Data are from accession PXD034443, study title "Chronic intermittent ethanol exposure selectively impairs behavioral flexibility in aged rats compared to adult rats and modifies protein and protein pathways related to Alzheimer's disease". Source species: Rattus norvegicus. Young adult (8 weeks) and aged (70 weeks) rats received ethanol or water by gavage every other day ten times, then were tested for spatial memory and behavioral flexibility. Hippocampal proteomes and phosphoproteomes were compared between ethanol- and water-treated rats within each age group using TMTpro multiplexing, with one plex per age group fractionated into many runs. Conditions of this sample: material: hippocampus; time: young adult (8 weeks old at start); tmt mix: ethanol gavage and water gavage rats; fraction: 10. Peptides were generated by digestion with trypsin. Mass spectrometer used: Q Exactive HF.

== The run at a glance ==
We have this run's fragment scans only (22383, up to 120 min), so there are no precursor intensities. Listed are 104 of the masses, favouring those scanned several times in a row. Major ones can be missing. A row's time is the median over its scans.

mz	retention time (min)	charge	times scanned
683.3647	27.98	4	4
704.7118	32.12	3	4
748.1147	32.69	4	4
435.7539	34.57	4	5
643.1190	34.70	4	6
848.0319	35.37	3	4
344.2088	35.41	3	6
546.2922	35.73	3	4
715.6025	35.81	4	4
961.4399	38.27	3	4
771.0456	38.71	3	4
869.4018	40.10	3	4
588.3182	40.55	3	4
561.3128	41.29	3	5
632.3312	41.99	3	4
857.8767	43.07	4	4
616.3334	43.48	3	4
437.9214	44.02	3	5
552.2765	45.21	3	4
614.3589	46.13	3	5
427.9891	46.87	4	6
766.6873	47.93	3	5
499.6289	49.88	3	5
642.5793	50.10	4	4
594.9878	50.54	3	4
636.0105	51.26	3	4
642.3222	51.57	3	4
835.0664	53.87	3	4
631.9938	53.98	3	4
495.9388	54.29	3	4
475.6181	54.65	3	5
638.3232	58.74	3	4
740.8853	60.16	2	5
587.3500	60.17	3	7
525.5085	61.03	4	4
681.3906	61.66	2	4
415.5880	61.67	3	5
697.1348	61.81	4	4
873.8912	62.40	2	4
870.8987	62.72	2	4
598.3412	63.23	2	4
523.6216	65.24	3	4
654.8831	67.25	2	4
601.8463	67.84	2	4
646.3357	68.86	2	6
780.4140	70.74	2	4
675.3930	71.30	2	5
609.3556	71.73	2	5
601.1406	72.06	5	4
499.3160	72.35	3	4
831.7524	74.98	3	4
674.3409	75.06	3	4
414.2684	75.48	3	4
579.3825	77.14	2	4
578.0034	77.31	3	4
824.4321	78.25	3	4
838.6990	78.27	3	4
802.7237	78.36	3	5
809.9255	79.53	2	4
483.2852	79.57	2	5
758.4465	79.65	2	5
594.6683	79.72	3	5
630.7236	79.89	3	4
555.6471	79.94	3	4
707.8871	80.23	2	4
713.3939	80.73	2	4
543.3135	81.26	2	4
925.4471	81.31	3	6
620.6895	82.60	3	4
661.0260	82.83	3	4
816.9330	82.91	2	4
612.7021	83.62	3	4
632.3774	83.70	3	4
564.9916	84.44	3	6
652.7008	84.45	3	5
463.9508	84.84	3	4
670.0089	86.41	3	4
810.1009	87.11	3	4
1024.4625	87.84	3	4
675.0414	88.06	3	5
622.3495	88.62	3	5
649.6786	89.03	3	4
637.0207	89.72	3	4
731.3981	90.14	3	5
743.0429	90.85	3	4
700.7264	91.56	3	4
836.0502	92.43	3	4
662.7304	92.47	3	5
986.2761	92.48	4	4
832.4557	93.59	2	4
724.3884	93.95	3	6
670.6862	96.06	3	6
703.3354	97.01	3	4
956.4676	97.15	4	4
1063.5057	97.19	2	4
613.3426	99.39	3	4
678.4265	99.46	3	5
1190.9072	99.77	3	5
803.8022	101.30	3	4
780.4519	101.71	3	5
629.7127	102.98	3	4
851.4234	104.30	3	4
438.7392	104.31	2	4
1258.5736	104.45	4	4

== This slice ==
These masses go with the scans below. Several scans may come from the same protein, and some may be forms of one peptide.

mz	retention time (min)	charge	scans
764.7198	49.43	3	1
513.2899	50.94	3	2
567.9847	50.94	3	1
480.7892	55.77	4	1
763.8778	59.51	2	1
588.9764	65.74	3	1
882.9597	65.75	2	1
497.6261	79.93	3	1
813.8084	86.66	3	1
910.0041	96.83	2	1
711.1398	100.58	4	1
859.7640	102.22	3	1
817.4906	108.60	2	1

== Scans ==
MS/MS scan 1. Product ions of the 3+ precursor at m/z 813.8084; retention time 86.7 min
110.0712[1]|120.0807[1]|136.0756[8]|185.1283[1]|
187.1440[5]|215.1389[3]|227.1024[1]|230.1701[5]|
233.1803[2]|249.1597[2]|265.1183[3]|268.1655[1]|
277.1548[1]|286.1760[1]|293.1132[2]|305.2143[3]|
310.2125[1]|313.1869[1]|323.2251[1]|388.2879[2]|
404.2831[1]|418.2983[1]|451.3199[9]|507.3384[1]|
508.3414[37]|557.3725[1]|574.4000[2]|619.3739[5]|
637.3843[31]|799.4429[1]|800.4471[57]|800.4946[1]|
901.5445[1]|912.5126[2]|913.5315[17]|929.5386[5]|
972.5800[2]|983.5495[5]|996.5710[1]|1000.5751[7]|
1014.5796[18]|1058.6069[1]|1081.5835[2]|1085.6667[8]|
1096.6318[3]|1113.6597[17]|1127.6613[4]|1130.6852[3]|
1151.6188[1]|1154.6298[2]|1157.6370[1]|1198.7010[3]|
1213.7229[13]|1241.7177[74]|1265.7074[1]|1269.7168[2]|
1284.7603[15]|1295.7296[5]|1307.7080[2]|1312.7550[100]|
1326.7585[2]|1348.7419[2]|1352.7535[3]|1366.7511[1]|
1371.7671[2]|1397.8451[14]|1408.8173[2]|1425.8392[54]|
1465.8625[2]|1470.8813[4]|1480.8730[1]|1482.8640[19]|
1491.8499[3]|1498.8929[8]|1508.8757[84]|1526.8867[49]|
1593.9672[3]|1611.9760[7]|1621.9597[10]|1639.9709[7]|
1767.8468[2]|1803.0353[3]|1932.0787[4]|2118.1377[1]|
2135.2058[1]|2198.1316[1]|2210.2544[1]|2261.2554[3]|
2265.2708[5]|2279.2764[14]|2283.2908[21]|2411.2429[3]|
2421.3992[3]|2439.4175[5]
Peak identities:
imm. Y: 136.08
int. AL: 185.13
int. LT-CO: 187.14
int. LT: 215.14
int. PE: 227.10
int. IY-CO: 249.16
int. YE-CO: 265.12
int. ALT-H2O: 268.17
int. IY: 277.15
int. ALT: 286.18
int. YE: 293.11
intact tag: 305.21
int. ALQ: 313.19
b1: 418.30
y1: 451.32
y2: 508.34
b2-NH3: 557.37
b2: 574.40
y3-H2O: 619.37
y3: 637.38
y4: 800.45
b4: 800.49
a5: 901.54
b5-NH3: 912.51
y5: 913.53
b5: 929.54
a6: 972.58
b6-NH3: 983.55
y6-H2O: 996.57
b6: 1000.58
y6: 1014.58
a7: 1085.67
b7-NH3: 1096.63
b7: 1113.66
y7: 1127.66
y8: 1198.70
a8: 1213.72
b8: 1241.72
a9: 1284.76
b9-NH3: 1295.73
b9: 1312.76
y9: 1326.76
a10: 1397.85
b10-NH3: 1408.82
b10: 1425.84
a11: 1498.89
b11-H2O: 1508.88
b11: 1526.89
a12: 1611.98
b12-H2O: 1621.96
b12: 1639.97
b13: 1803.04
b14: 1932.08
precursor: 2439.42
Match: [TMTpro]-LRPEEALQALTIYEGK[TMTpro]
ID confidence: almost certain, 99%
Runners-up: none in contention

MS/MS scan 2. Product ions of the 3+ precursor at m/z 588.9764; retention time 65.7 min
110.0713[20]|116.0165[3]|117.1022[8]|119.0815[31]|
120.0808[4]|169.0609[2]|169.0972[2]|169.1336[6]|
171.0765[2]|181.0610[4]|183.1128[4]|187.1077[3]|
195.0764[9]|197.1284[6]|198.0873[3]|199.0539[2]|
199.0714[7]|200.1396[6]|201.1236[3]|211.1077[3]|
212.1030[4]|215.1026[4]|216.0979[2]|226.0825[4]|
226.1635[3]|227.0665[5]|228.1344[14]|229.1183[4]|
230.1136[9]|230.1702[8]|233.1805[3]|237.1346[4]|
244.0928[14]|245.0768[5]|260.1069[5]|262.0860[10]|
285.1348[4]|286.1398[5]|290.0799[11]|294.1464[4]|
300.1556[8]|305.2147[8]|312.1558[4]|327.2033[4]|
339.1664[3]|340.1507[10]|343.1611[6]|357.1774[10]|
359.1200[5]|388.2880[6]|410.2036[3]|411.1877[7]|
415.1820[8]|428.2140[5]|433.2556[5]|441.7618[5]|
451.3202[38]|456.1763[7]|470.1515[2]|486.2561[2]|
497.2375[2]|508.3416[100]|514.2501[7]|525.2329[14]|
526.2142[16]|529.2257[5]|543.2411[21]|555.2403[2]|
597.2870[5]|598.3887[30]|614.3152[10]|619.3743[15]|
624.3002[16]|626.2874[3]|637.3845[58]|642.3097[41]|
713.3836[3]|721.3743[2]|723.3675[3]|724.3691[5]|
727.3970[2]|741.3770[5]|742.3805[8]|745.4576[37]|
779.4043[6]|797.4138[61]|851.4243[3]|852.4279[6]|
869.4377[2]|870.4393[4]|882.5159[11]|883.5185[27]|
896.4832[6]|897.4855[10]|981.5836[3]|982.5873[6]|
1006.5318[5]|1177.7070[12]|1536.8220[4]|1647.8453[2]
Peak identities:
int. DV-CO: 187.11
int. VQ-CO: 200.14
int. DL-CO: 201.12
int. DV: 215.10
a2: 216.10
b2-H2O: 226.08
y1++: 226.16
b2-NH3: 227.07
int. VQ: 228.13
int. DL: 229.12
b2: 244.09
int. VC[Carbamidomethyl]: 260.11
int. C[Carbamidomethyl]E-CO: 262.09
int. ADV: 286.14
int. C[Carbamidomethyl]E: 290.08
int. DLA: 300.16
intact tag: 305.21
int. VVQ: 327.20
b3-H2O: 339.17
b3-NH3: 340.15
b3: 357.18
b4-H2O: 410.20
b4-NH3: 411.19
int. DLAD: 415.18
b4: 428.21
y1: 451.32
y2: 508.34
b5-H2O: 525.23
b5-NH3: 526.21
b5: 543.24
a6: 614.32
y3-H2O: 619.37
b6-H2O: 624.30
y3: 637.38
b6: 642.31
a7: 713.38
b7-H2O: 723.37
b7: 741.38
y4-H2O: 779.40
y4: 797.41
b8-H2O: 851.42
b8: 869.44
y5: 896.48
y6-H2O: 1006.53
Match: QDLADVVQVC[Carbamidomethyl]EGK[TMTpro]
ID confidence: almost certain, 99%
Runners-up: none in contention

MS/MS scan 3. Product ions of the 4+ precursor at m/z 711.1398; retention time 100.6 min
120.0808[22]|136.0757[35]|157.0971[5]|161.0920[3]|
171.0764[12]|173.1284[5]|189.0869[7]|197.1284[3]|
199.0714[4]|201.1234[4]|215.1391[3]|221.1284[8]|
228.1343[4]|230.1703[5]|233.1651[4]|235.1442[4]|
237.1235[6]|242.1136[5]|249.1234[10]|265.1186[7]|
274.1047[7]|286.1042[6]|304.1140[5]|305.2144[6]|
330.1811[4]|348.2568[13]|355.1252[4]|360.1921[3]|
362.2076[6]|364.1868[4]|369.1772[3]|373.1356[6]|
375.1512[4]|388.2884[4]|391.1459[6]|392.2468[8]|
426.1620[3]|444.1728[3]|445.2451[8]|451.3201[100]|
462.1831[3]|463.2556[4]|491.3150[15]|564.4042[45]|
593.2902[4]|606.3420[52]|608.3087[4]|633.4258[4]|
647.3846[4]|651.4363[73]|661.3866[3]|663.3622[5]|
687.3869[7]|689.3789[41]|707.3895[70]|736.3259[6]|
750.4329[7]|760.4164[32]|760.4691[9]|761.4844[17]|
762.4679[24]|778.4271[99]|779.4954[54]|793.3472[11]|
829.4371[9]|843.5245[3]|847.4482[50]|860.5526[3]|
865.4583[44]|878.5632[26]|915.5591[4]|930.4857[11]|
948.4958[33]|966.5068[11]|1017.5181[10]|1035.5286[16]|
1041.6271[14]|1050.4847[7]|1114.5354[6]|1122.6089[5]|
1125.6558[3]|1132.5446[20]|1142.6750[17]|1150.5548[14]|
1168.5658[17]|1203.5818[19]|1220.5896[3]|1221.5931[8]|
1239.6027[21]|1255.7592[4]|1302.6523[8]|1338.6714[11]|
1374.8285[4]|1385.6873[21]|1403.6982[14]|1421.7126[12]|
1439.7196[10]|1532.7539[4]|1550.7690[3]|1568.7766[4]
Peak identities:
imm. F: 120.08
imm. Y: 136.08
int. ST-CO: 161.09
int. ST-H2O: 171.08
int. VT-CO: 173.13
int. ST: 189.09
int. IT-H2O: 197.13
int. VT: 201.12
int. IT: 215.14
int. TF-CO: 221.13
int. VQ: 228.13
int. TY-CO: 237.12
int. TF: 249.12
int. TY: 265.12
int. SDA: 274.10
int. TSD-H2O: 286.10
int. TSD: 304.11
intact tag: 305.21
int. TFI: 362.21
int. TYV: 364.19
int. DTAS: 375.15
int. STSD: 391.15
b1: 392.25
y1: 451.32
int. TFIT: 463.26
b2: 491.32
y2: 564.40
b3: 606.34
y3-H2O: 633.43
y3: 651.44
b4-H2O: 689.38
b4: 707.39
a5: 750.43
b5-H2O: 760.42
y4-H2O: 761.48
y4-NH3: 762.47
b5: 778.43
y4: 779.50
b6-H2O: 847.45
y5-H2O: 860.55
b6: 865.46
y5: 878.56
b7-H2O: 948.50
b7: 966.51
b8-H2O: 1035.53
y6: 1041.63
y7-NH3: 1125.66
y7: 1142.68
b9-H2O: 1150.55
b9: 1168.57
b10-H2O: 1221.59
b10: 1239.60
y8: 1255.76
b11: 1338.67
b12-H2O: 1421.71
b12: 1439.72
b13-H2O: 1568.78
Match: [TMTpro]-SVDTASTSDAVTFITYVQSLK[TMTpro]
ID confidence: almost certain, 99%
Runners-up: none in contention

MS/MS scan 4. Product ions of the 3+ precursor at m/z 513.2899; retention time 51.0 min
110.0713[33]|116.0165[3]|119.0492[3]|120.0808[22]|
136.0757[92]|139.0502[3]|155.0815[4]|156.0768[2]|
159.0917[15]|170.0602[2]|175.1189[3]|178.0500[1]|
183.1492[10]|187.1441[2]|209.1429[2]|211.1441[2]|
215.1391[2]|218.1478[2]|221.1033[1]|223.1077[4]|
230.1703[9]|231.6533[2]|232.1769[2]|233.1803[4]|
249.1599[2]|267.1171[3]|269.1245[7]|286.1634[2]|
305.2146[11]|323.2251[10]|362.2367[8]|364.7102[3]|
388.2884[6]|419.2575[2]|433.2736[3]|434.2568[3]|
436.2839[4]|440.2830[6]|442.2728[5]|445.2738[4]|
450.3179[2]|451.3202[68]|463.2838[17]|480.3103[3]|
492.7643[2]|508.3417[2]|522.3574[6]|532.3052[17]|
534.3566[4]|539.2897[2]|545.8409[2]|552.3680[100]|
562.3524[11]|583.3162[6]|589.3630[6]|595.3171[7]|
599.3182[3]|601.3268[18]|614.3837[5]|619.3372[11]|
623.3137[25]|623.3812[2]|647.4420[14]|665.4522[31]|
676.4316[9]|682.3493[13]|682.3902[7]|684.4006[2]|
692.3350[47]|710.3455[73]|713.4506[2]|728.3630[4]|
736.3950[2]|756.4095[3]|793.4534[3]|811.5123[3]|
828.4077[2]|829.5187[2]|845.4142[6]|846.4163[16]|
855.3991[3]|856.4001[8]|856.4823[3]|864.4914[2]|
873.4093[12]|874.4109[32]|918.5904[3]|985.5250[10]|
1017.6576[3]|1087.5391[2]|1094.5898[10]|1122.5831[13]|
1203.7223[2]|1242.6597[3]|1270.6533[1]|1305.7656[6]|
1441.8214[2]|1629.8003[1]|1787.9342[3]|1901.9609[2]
Peak identities:
imm. Y: 136.08
int. LT-CO: 187.14
int. LT: 215.14
intact tag: 305.21
b1: 362.24
b2-H2O: 445.27
y1: 451.32
b2: 463.28
y2-H2O: 534.36
y2: 552.37
a3: 595.32
b3: 623.31
y3-H2O: 647.44
y3: 665.45
a4: 682.35
b4-H2O: 692.34
b4: 710.35
a5: 845.41
b5-H2O: 855.40
b5: 873.41
b7: 1087.54
Match: [TMTpro]-GTC[Carbamidomethyl]SYLTK[TMTpro]
ID confidence: almost certain, 99%
Runners-up: none in contention

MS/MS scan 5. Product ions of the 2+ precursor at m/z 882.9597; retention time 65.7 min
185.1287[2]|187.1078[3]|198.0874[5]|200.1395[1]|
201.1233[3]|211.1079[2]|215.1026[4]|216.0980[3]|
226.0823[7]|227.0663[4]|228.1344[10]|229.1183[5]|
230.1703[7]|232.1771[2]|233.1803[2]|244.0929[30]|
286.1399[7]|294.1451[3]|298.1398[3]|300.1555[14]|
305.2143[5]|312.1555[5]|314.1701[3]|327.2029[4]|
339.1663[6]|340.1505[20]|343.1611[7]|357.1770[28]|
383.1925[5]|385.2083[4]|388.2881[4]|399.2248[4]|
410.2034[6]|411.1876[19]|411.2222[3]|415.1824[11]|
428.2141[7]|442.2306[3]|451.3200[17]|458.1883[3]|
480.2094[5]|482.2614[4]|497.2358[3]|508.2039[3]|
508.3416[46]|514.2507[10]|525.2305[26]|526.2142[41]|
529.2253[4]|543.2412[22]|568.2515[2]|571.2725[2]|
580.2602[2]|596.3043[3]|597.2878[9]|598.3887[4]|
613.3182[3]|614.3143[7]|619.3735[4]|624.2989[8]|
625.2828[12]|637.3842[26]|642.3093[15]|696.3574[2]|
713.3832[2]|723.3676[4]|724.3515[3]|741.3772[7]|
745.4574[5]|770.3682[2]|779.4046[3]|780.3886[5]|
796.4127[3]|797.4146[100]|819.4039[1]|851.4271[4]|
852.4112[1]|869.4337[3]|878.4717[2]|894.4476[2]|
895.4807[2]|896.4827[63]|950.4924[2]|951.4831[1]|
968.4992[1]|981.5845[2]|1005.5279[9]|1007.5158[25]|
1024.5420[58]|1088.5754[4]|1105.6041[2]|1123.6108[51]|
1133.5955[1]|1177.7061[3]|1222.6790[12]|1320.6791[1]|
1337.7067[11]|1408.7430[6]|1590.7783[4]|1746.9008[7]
The same neutral mass as scan 2, at another charge and at about the same time. Shared peaks include that scan's b6, b7, b8, y1, y2, y3, y4 and y5.
Peak identities:
int. LA: 185.13
int. DV-CO: 187.11
int. VQ-CO: 200.14
int. DL-CO: 201.12
int. DV: 215.10
a2: 216.10
b2-H2O: 226.08
b2-NH3: 227.07
int. VQ: 228.13
int. DL: 229.12
b2: 244.09
int. ADV: 286.14
int. DLA: 300.16
intact tag: 305.21
int. DVV: 314.17
int. VVQ: 327.20
b3-H2O: 339.17
b3-NH3: 340.15
b3: 357.18
int. ADVV: 385.21
int. LADV: 399.22
b4-H2O: 410.20
b4-NH3: 411.19
int. DLAD: 415.18
b4: 428.21
int. DVVQ: 442.23
y1: 451.32
y2: 508.34
b5-H2O: 525.23
b5-NH3: 526.21
b5: 543.24
a6: 614.31
y3-H2O: 619.37
b6-H2O: 624.30
b6-NH3: 625.28
y3: 637.38
b6: 642.31
y10-NH3++: 696.36
a7: 713.38
b7-H2O: 723.37
b7-NH3: 724.35
b7: 741.38
y4-H2O: 779.40
y4-NH3: 780.39
y4: 797.41
b8-H2O: 851.43
b8-NH3: 852.41
b8: 869.43
y5-H2O: 878.47
y5: 896.48
b9-H2O: 950.49
b9-NH3: 951.48
b9: 968.50
y6-NH3: 1007.52
y6: 1024.54
y7-H2O: 1105.60
y7: 1123.61
y8: 1222.68
y9-NH3: 1320.68
y9: 1337.71
y10: 1408.74
Match: QDLADVVQVC[Carbamidomethyl]EGK[TMTpro]
ID confidence: almost certain, 99%
Runners-up: none in contention

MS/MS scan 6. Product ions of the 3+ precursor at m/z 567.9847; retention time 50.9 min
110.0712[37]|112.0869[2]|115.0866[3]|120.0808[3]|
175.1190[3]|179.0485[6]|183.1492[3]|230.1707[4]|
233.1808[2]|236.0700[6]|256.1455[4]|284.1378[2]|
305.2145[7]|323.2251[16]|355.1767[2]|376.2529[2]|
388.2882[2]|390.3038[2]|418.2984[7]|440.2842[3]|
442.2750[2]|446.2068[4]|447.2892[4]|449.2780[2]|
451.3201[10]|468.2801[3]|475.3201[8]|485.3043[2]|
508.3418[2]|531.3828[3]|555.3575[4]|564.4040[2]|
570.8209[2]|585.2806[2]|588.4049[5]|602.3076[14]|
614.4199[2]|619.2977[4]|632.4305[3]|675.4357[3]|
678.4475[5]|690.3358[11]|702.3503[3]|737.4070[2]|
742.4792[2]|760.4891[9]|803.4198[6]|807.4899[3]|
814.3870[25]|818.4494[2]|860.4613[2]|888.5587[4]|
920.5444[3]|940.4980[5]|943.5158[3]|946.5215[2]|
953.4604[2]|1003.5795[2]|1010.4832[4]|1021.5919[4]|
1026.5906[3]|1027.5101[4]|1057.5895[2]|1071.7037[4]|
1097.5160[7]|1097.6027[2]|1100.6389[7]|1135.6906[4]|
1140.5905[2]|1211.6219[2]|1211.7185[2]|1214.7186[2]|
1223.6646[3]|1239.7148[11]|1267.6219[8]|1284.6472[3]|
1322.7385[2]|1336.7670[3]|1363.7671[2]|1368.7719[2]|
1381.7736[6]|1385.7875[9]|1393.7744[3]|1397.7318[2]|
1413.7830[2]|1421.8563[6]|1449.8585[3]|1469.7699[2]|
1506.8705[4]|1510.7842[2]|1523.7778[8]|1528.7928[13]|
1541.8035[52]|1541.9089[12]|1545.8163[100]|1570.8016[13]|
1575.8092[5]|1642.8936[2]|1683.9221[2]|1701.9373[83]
Peak identities:
imm. R-NH3: 112.09
y1: 179.05
y2: 236.07
intact tag: 305.21
a1: 390.30
b1: 418.30
y4: 446.21
b2: 475.32
y5-NH3: 585.28
b3: 588.40
y5: 602.31
b4: 675.44
y7: 814.39
b6: 888.56
y8-NH3: 953.46
y9-NH3: 1010.48
y9: 1027.51
y10-NH3: 1097.52
b8: 1100.64
b9-NH3: 1239.71
y12-NH3: 1267.62
y12: 1284.65
b10-NH3: 1336.77
b11-NH3: 1449.86
b12-NH3: 1506.87
precursor: 1701.94
Match: [TMTpro]-LGLSGRPDRPIGC[Carbamidomethyl]
ID confidence: almost certain, 99%
Runners-up: none in contention

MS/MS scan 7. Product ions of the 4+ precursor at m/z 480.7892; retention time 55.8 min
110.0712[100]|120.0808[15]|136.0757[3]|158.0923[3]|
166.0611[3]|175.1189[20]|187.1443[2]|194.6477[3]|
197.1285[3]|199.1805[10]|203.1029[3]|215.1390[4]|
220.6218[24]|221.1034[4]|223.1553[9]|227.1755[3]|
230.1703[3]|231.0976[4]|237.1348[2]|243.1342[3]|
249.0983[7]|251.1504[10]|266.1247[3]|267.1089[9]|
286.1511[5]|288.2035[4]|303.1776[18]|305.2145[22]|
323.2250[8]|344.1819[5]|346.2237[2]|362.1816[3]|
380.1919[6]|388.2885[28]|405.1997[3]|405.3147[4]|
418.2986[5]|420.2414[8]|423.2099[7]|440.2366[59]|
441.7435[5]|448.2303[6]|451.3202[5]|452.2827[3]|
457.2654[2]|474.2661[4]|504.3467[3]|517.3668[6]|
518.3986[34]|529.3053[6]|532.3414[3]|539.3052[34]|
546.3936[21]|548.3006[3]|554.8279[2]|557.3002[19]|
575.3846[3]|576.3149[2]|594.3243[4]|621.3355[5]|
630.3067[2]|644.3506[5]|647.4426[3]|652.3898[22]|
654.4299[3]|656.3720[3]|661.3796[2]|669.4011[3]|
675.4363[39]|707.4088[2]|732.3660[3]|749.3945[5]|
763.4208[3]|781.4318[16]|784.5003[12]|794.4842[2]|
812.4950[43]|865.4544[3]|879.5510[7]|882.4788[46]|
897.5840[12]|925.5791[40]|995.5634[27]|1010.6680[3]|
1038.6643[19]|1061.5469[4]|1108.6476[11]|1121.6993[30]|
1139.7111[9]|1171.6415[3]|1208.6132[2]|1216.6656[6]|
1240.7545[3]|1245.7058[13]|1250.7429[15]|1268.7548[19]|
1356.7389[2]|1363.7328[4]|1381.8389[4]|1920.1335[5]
Peak identities:
imm. H: 110.07
y1-NH3: 158.09
y1: 175.12
int. IT-CO: 187.14
int. IT-H2O: 197.13
int. LI-CO: 199.18
int. TE-CO: 203.10
int. IT: 215.14
y3++: 220.62
int. HL-CO: 223.16
int. LI: 227.18
int. TE: 231.10
int. VH: 237.13
int. LE: 243.13
int. EH-H2O: 249.10
int. HL: 251.15
int. HQ: 266.12
int. EH: 267.11
y2-NH3: 286.15
y2: 303.18
intact tag: 305.21
int. ITE: 344.18
int. LEH-H2O: 362.18
int. LEH: 380.19
a1: 405.31
y3-NH3: 423.21
y3: 440.24
y7++: 441.74
int. LITE: 457.27
a2: 518.40
y4: 539.31
b2: 546.39
y9++: 554.83
a3: 647.44
y5: 652.39
b3: 675.44
y6-H2O: 763.42
y6: 781.43
a4: 784.50
b4-H2O: 794.48
b4: 812.50
y7-NH3: 865.45
y7: 882.48
a5: 897.58
b5: 925.58
y8: 995.56
a6: 1010.67
b6: 1038.66
y9: 1108.65
b7-H2O: 1121.70
b7: 1139.71
a8: 1240.75
y10: 1245.71
b8-H2O: 1250.74
b8: 1268.75
y11-H2O: 1356.74
b9: 1381.84
precursor: 1920.13
Match: [TMTpro]-KLEHLITELVHQR
ID confidence: highly likely, 85%
Runners-up: K[TMTpro]LEHLITELVHQR [less likely, 15%]
Positional isomers that this scan does not fully resolve.

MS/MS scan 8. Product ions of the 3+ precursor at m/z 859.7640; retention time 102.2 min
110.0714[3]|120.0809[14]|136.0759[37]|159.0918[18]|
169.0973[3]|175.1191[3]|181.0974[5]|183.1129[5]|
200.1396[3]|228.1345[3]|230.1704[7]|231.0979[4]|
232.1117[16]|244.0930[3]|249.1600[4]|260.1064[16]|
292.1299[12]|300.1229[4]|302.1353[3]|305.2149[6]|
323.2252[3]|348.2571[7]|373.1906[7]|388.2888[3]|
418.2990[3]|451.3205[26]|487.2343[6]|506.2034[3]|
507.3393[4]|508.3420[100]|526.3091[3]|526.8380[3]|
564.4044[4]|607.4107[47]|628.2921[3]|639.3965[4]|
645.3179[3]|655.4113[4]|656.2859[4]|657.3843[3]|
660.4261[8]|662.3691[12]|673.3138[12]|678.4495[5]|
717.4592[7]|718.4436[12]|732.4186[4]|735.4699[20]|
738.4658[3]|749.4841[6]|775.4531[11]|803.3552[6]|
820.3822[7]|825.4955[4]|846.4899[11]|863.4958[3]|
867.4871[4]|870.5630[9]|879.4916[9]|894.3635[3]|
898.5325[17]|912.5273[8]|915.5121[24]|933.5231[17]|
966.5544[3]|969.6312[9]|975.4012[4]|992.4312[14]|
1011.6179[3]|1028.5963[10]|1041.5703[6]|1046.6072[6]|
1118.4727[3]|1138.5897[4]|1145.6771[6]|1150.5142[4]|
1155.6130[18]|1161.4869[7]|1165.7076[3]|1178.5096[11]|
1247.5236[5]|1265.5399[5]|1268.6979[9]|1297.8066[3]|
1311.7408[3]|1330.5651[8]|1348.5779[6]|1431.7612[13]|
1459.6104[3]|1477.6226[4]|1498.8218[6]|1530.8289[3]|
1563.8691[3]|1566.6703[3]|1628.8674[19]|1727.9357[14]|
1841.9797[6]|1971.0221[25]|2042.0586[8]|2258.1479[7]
Peak identities:
imm. F: 120.08
imm. Y: 136.08
imm. W: 159.09
int. LN-CO: 200.14
int. LN: 228.13
int. TE: 231.10
a2: 232.11
b2: 260.11
int. YQ: 292.13
int. TEA: 302.14
intact tag: 305.21
b3: 373.19
y1: 451.32
b4: 487.23
int. WFGD: 506.20
y2: 508.34
y3: 607.41
a5: 645.32
b5-NH3: 656.29
b5: 673.31
y4-H2O: 717.46
y4-NH3: 718.44
y4: 735.47
b6-NH3: 803.36
b6: 820.38
y5: 898.53
b8-NH3: 975.40
b8: 992.43
y6: 1011.62
a9: 1150.51
b9-NH3: 1161.49
b9: 1178.51
b10-H2O: 1247.52
b10: 1265.54
b11-H2O: 1348.58
b12-H2O: 1477.62
b13: 1566.67
Match: C[Carbamidomethyl]VLNWFGDWSTEALYQVGK[TMTpro]
ID confidence: almost certain, 99%
Runners-up: none in contention

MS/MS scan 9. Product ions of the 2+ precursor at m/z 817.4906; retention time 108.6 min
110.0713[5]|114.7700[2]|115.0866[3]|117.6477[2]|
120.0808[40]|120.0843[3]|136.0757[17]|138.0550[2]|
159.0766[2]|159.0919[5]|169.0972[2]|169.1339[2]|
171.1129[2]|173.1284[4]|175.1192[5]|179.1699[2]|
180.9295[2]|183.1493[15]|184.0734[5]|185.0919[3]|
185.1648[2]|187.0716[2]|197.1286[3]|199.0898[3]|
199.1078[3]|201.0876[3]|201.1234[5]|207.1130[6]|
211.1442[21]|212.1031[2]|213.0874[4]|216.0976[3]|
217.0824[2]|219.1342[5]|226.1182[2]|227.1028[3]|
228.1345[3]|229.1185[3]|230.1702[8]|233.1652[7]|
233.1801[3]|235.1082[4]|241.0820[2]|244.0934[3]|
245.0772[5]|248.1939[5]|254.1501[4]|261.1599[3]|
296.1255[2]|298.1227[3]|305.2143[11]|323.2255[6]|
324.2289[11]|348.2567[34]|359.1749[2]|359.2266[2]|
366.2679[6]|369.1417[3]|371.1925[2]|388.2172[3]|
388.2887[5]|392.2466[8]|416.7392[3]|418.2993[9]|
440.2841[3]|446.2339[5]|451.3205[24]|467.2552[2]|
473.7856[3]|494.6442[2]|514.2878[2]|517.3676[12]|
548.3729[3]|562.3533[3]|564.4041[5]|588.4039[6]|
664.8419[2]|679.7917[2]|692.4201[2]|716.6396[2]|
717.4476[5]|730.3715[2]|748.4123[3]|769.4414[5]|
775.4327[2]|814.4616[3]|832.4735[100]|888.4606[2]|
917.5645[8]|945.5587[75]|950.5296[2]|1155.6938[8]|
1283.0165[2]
Peak identities:
imm. F: 120.08
int. VA: 171.11
int. IP-CO: 183.15
int. AE: 201.09
y2-H2O: 201.12
int. FS-CO: 207.11
int. IP: 211.14
int. ED-CO: 217.08
y2: 219.13
int. DI: 229.12
int. LF-CO: 233.17
int. FS: 235.11
int. ED: 245.08
int. LF: 261.16
intact tag: 305.21
int. IPL: 324.23
b1: 418.30
b2: 517.37
b3: 588.40
b4: 717.45
b5-H2O: 814.46
b5: 832.47
a6: 917.56
b6: 945.56
b8: 1155.69
Match: [TMTpro]-LVAEDIPLLFSL
ID confidence: almost certain, 99%
Runners-up: none in contention

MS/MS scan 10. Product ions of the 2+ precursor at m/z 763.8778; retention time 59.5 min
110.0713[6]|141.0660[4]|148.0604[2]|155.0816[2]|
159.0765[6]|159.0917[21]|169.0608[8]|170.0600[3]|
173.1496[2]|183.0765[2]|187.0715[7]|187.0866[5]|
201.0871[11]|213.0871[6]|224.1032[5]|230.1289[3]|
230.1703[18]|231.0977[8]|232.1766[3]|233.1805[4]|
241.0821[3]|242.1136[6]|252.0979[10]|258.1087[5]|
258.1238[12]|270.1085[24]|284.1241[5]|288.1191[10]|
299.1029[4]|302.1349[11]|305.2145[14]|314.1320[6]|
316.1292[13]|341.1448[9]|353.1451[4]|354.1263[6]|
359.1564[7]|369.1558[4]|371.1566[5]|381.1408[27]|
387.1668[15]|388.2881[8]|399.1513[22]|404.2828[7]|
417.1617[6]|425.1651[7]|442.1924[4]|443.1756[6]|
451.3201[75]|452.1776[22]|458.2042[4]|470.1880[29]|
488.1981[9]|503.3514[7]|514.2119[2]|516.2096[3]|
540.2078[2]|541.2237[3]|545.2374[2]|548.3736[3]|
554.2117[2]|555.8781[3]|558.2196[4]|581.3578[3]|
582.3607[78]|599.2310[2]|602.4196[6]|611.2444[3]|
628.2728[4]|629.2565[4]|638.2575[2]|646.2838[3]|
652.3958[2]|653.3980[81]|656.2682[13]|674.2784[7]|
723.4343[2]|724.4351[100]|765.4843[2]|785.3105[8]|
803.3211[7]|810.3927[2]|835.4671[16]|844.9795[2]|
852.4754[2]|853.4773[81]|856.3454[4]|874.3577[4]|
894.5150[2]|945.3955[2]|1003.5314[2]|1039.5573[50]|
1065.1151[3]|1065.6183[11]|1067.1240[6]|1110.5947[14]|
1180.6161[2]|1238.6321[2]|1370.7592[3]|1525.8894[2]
Peak identities:
a2: 159.08
imm. W: 159.09
b2-H2O: 169.06
int. EA-H2O: 183.08
b2: 187.07
int. EA: 201.09
int. TE-H2O: 213.09
int. AW-CO: 230.13
int. TE: 231.10
int. AW: 258.12
b3-H2O: 270.11
int. TEA-H2O: 284.12
b3: 288.12
int. TEA: 302.13
intact tag: 305.21
int. WE: 316.13
int. GTEA: 359.16
int. EAW-H2O: 369.16
int. EAW: 387.17
b4-H2O: 399.15
b4: 417.16
y1: 451.32
int. AWEA: 458.20
b5-H2O: 470.19
b5: 488.20
int. EAWE: 516.21
y2: 582.36
a6: 646.28
y3: 653.40
b6-H2O: 656.27
b6: 674.28
y4: 724.44
b7-H2O: 785.31
b7: 803.32
y5-H2O: 835.47
y5: 853.48
b8-H2O: 856.35
b8: 874.36
b9: 945.40
y6: 1039.56
y7: 1110.59
Match: EGTEAWEAAMK[TMTpro]
ID confidence: almost certain, 99%
Runners-up: none in contention

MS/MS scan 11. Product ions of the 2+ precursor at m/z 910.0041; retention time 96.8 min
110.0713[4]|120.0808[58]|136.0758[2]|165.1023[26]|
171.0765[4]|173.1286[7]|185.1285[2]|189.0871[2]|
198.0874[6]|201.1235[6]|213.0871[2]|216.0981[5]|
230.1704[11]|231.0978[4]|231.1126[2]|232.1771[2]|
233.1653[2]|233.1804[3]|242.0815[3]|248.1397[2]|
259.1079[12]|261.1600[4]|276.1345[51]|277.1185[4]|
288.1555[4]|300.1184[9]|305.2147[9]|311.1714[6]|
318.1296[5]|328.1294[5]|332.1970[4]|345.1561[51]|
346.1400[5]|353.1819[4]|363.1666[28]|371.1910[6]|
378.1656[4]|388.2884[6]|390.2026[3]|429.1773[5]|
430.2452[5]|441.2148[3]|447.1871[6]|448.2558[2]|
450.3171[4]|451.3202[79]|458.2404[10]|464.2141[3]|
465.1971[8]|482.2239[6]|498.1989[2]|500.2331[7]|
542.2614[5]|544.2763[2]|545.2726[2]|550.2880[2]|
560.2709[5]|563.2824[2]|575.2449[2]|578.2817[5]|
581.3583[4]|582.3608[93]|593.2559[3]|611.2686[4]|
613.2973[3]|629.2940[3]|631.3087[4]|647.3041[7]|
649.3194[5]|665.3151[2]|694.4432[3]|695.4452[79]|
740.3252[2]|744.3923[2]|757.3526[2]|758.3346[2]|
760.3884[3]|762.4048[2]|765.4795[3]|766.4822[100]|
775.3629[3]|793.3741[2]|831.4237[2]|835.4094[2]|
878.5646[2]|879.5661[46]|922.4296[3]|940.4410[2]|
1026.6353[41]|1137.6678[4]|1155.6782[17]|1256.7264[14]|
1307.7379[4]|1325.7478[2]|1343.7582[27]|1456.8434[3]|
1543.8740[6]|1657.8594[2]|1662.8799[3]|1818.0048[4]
Peak identities:
imm. F: 120.08
int. ST-H2O: 171.08
int. SI-CO: 173.13
int. LA: 185.13
int. ST: 189.09
int. QS-H2O: 198.09
int. SI: 201.12
int. TE-H2O: 213.09
int. QS: 216.10
int. TE: 231.10
int. FL-CO: 233.17
a2: 248.14
b2-NH3: 259.11
int. FL: 261.16
b2: 276.13
int. EF: 277.12
int. SIS: 288.16
int. STE-H2O: 300.12
intact tag: 305.21
int. STE: 318.13
int. FLA: 332.20
b3-H2O: 345.16
b3-NH3: 346.14
b3: 363.17
int. TEF: 378.17
int. EFL: 390.20
y1: 451.32
b4-H2O: 458.24
int. STEF: 465.20
b5-H2O: 545.27
b5: 563.28
y2: 582.36
b6-NH3: 647.30
y3: 695.45
y4: 766.48
b7-H2O: 775.36
b7: 793.37
y5: 879.57
b8-H2O: 922.43
b8: 940.44
y6: 1026.64
y7-H2O: 1137.67
y7: 1155.68
y8: 1256.73
y9-H2O: 1325.75
y9: 1343.76
y10: 1456.84
y11: 1543.87
Match: FQSISTEFLALMK[TMTpro]
ID confidence: almost certain, 99%
Runners-up: none in contention

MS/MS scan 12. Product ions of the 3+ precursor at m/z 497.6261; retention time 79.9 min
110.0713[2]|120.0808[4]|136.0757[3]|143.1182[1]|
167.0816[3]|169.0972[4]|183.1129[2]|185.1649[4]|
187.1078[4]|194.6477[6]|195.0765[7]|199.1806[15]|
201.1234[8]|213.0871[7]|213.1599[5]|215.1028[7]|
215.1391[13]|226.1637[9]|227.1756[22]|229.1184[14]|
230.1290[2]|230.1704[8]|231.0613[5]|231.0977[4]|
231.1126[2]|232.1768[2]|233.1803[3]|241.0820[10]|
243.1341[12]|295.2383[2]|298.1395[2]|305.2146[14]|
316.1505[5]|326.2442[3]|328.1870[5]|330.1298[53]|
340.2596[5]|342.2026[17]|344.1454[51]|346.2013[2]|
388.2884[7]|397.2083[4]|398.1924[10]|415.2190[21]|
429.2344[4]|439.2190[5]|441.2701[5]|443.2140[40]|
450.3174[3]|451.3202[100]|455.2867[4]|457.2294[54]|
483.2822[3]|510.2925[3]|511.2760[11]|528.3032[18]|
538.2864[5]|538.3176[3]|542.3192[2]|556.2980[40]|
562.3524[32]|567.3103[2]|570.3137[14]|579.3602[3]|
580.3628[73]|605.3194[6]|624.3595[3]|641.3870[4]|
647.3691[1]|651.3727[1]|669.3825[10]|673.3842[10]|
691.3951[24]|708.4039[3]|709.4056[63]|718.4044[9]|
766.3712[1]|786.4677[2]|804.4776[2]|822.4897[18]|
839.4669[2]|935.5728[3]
Peak identities:
a2: 187.11
int. LL-CO: 199.18
int. DL-CO: 201.12
b2: 215.10
int. IE-CO: 215.14
y1++: 226.16
int. LL: 227.18
int. DL: 229.12
int. DD: 231.06
int. IE: 243.13
intact tag: 305.21
b3: 330.13
int. LLI: 340.26
int. DLL: 342.20
int. DDL: 344.15
y3-H2O++: 346.20
a4: 415.22
b4: 443.21
y1: 451.32
int. DLLI: 455.29
int. DDLL: 457.23
a5: 528.30
b5-H2O: 538.29
b5: 556.30
y2-H2O: 562.35
y2: 580.36
a6: 641.39
b6-H2O: 651.37
b6: 669.38
y3-H2O: 691.40
y3: 709.41
y4-H2O: 804.48
y4: 822.49
y5: 935.57
Match: VDDLLIIEEK[TMTpro]
ID confidence: almost certain, 99%
Runners-up: none in contention

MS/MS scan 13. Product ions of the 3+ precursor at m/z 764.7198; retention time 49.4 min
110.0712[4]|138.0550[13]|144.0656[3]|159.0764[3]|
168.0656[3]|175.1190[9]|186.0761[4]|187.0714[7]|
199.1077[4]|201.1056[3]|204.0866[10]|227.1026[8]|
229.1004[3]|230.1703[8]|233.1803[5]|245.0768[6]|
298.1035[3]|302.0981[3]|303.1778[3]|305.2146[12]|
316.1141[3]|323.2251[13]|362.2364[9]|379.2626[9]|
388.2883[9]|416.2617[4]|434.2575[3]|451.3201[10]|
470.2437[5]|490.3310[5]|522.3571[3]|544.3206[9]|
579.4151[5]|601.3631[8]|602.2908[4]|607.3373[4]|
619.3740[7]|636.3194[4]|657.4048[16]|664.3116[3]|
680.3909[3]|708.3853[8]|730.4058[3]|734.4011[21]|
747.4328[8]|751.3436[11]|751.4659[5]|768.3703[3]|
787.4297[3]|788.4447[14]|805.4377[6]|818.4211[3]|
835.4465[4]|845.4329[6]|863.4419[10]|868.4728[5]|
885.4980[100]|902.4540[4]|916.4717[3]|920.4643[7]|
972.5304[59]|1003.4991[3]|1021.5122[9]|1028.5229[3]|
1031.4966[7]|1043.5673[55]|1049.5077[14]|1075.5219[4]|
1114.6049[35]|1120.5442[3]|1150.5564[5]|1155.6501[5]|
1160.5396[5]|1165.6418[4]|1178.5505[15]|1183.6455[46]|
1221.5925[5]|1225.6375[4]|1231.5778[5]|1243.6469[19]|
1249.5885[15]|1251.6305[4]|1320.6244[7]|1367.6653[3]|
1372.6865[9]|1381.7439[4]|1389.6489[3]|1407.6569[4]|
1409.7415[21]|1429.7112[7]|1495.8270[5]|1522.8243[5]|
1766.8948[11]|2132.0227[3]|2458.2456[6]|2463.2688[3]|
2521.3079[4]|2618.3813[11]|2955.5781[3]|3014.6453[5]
Peak identities:
int. AS: 159.08
y1: 175.12
int. EG: 187.07
int. PM-CO: 201.11
int. PM: 229.10
int. ED: 245.08
int. EGE-H2O: 298.10
int. DEG: 302.10
y2: 303.18
intact tag: 305.21
int. EGE: 316.11
y3: 416.26
int. PMLQ: 470.24
b2: 490.33
y4: 544.32
b3-H2O: 601.36
b3: 619.37
y5: 657.40
b4: 734.40
y6: 788.44
a5: 835.45
b5-H2O: 845.43
b5: 863.44
y7-NH3: 868.47
y7: 885.50
b6-H2O: 902.45
b6: 920.46
y8: 972.53
a7: 1021.51
b7-H2O: 1031.50
y9: 1043.57
b7: 1049.51
y10: 1114.60
a8: 1150.56
b8-H2O: 1160.54
b8: 1178.55
a9: 1221.59
y11-H2O: 1225.64
b9-H2O: 1231.58
y11: 1243.65
b9: 1249.59
b10: 1320.62
y12: 1372.69
b11-H2O: 1389.65
b11: 1407.66
y13: 1429.71
Match: GK[TMTpro]EDEGEEAASPMLQIQR
ID confidence: almost certain, 99%
Runners-up: none in contention

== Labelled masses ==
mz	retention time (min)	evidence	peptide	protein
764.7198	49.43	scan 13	GK[TMTpro]EDEGEEAASPMLQIQR	Dync1h1
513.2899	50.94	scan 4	[TMTpro]-GTC[Carbamidomethyl]SYLTK[TMTpro]	Phkb
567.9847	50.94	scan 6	[TMTpro]-LGLSGRPDRPIGC[Carbamidomethyl]	Phkb
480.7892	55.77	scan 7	[TMTpro]-KLEHLITELVHQR (site uncertain)	Dync1h1
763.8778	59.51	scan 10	EGTEAWEAAMK[TMTpro]	Dync1h1
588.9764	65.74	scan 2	QDLADVVQVC[Carbamidomethyl]EGK[TMTpro]	Dync1h1
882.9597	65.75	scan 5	QDLADVVQVC[Carbamidomethyl]EGK[TMTpro]	Dync1h1
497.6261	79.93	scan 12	VDDLLIIEEK[TMTpro]	Dync1h1
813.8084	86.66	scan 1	[TMTpro]-LRPEEALQALTIYEGK[TMTpro]	Dync1h1
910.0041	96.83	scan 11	FQSISTEFLALMK[TMTpro]	Dync1h1
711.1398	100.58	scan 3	[TMTpro]-SVDTASTSDAVTFITYVQSLK[TMTpro]	Dync1h1
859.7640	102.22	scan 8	C[Carbamidomethyl]VLNWFGDWSTEALYQVGK[TMTpro]	Dync1h1
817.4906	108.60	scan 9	[TMTpro]-LVAEDIPLLFSL	Dync1h1

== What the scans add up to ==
- Scans 1, 2, 3, 5, 7, 8, 9, 10, 11, 12 and 13: 10 peptides of Cytoplasmic dynein 1 heavy chain 1 (Dync1h1, P38650). These scans cover residues 539-549, 845-854, 1155-1175, 1269-1284, 1566-1578, 1805-1817, 2147-2158, 2398-2415, 3087-3105 and 4427-4439 of its 4644 residues.
- Scans 4 and 6: 2 peptides of Phosphorylase b kinase regulatory subunit (Phkb, A0A8I5Y5Q0). These scans cover residues 547-559 and 1064-1071 of its 1093 residues.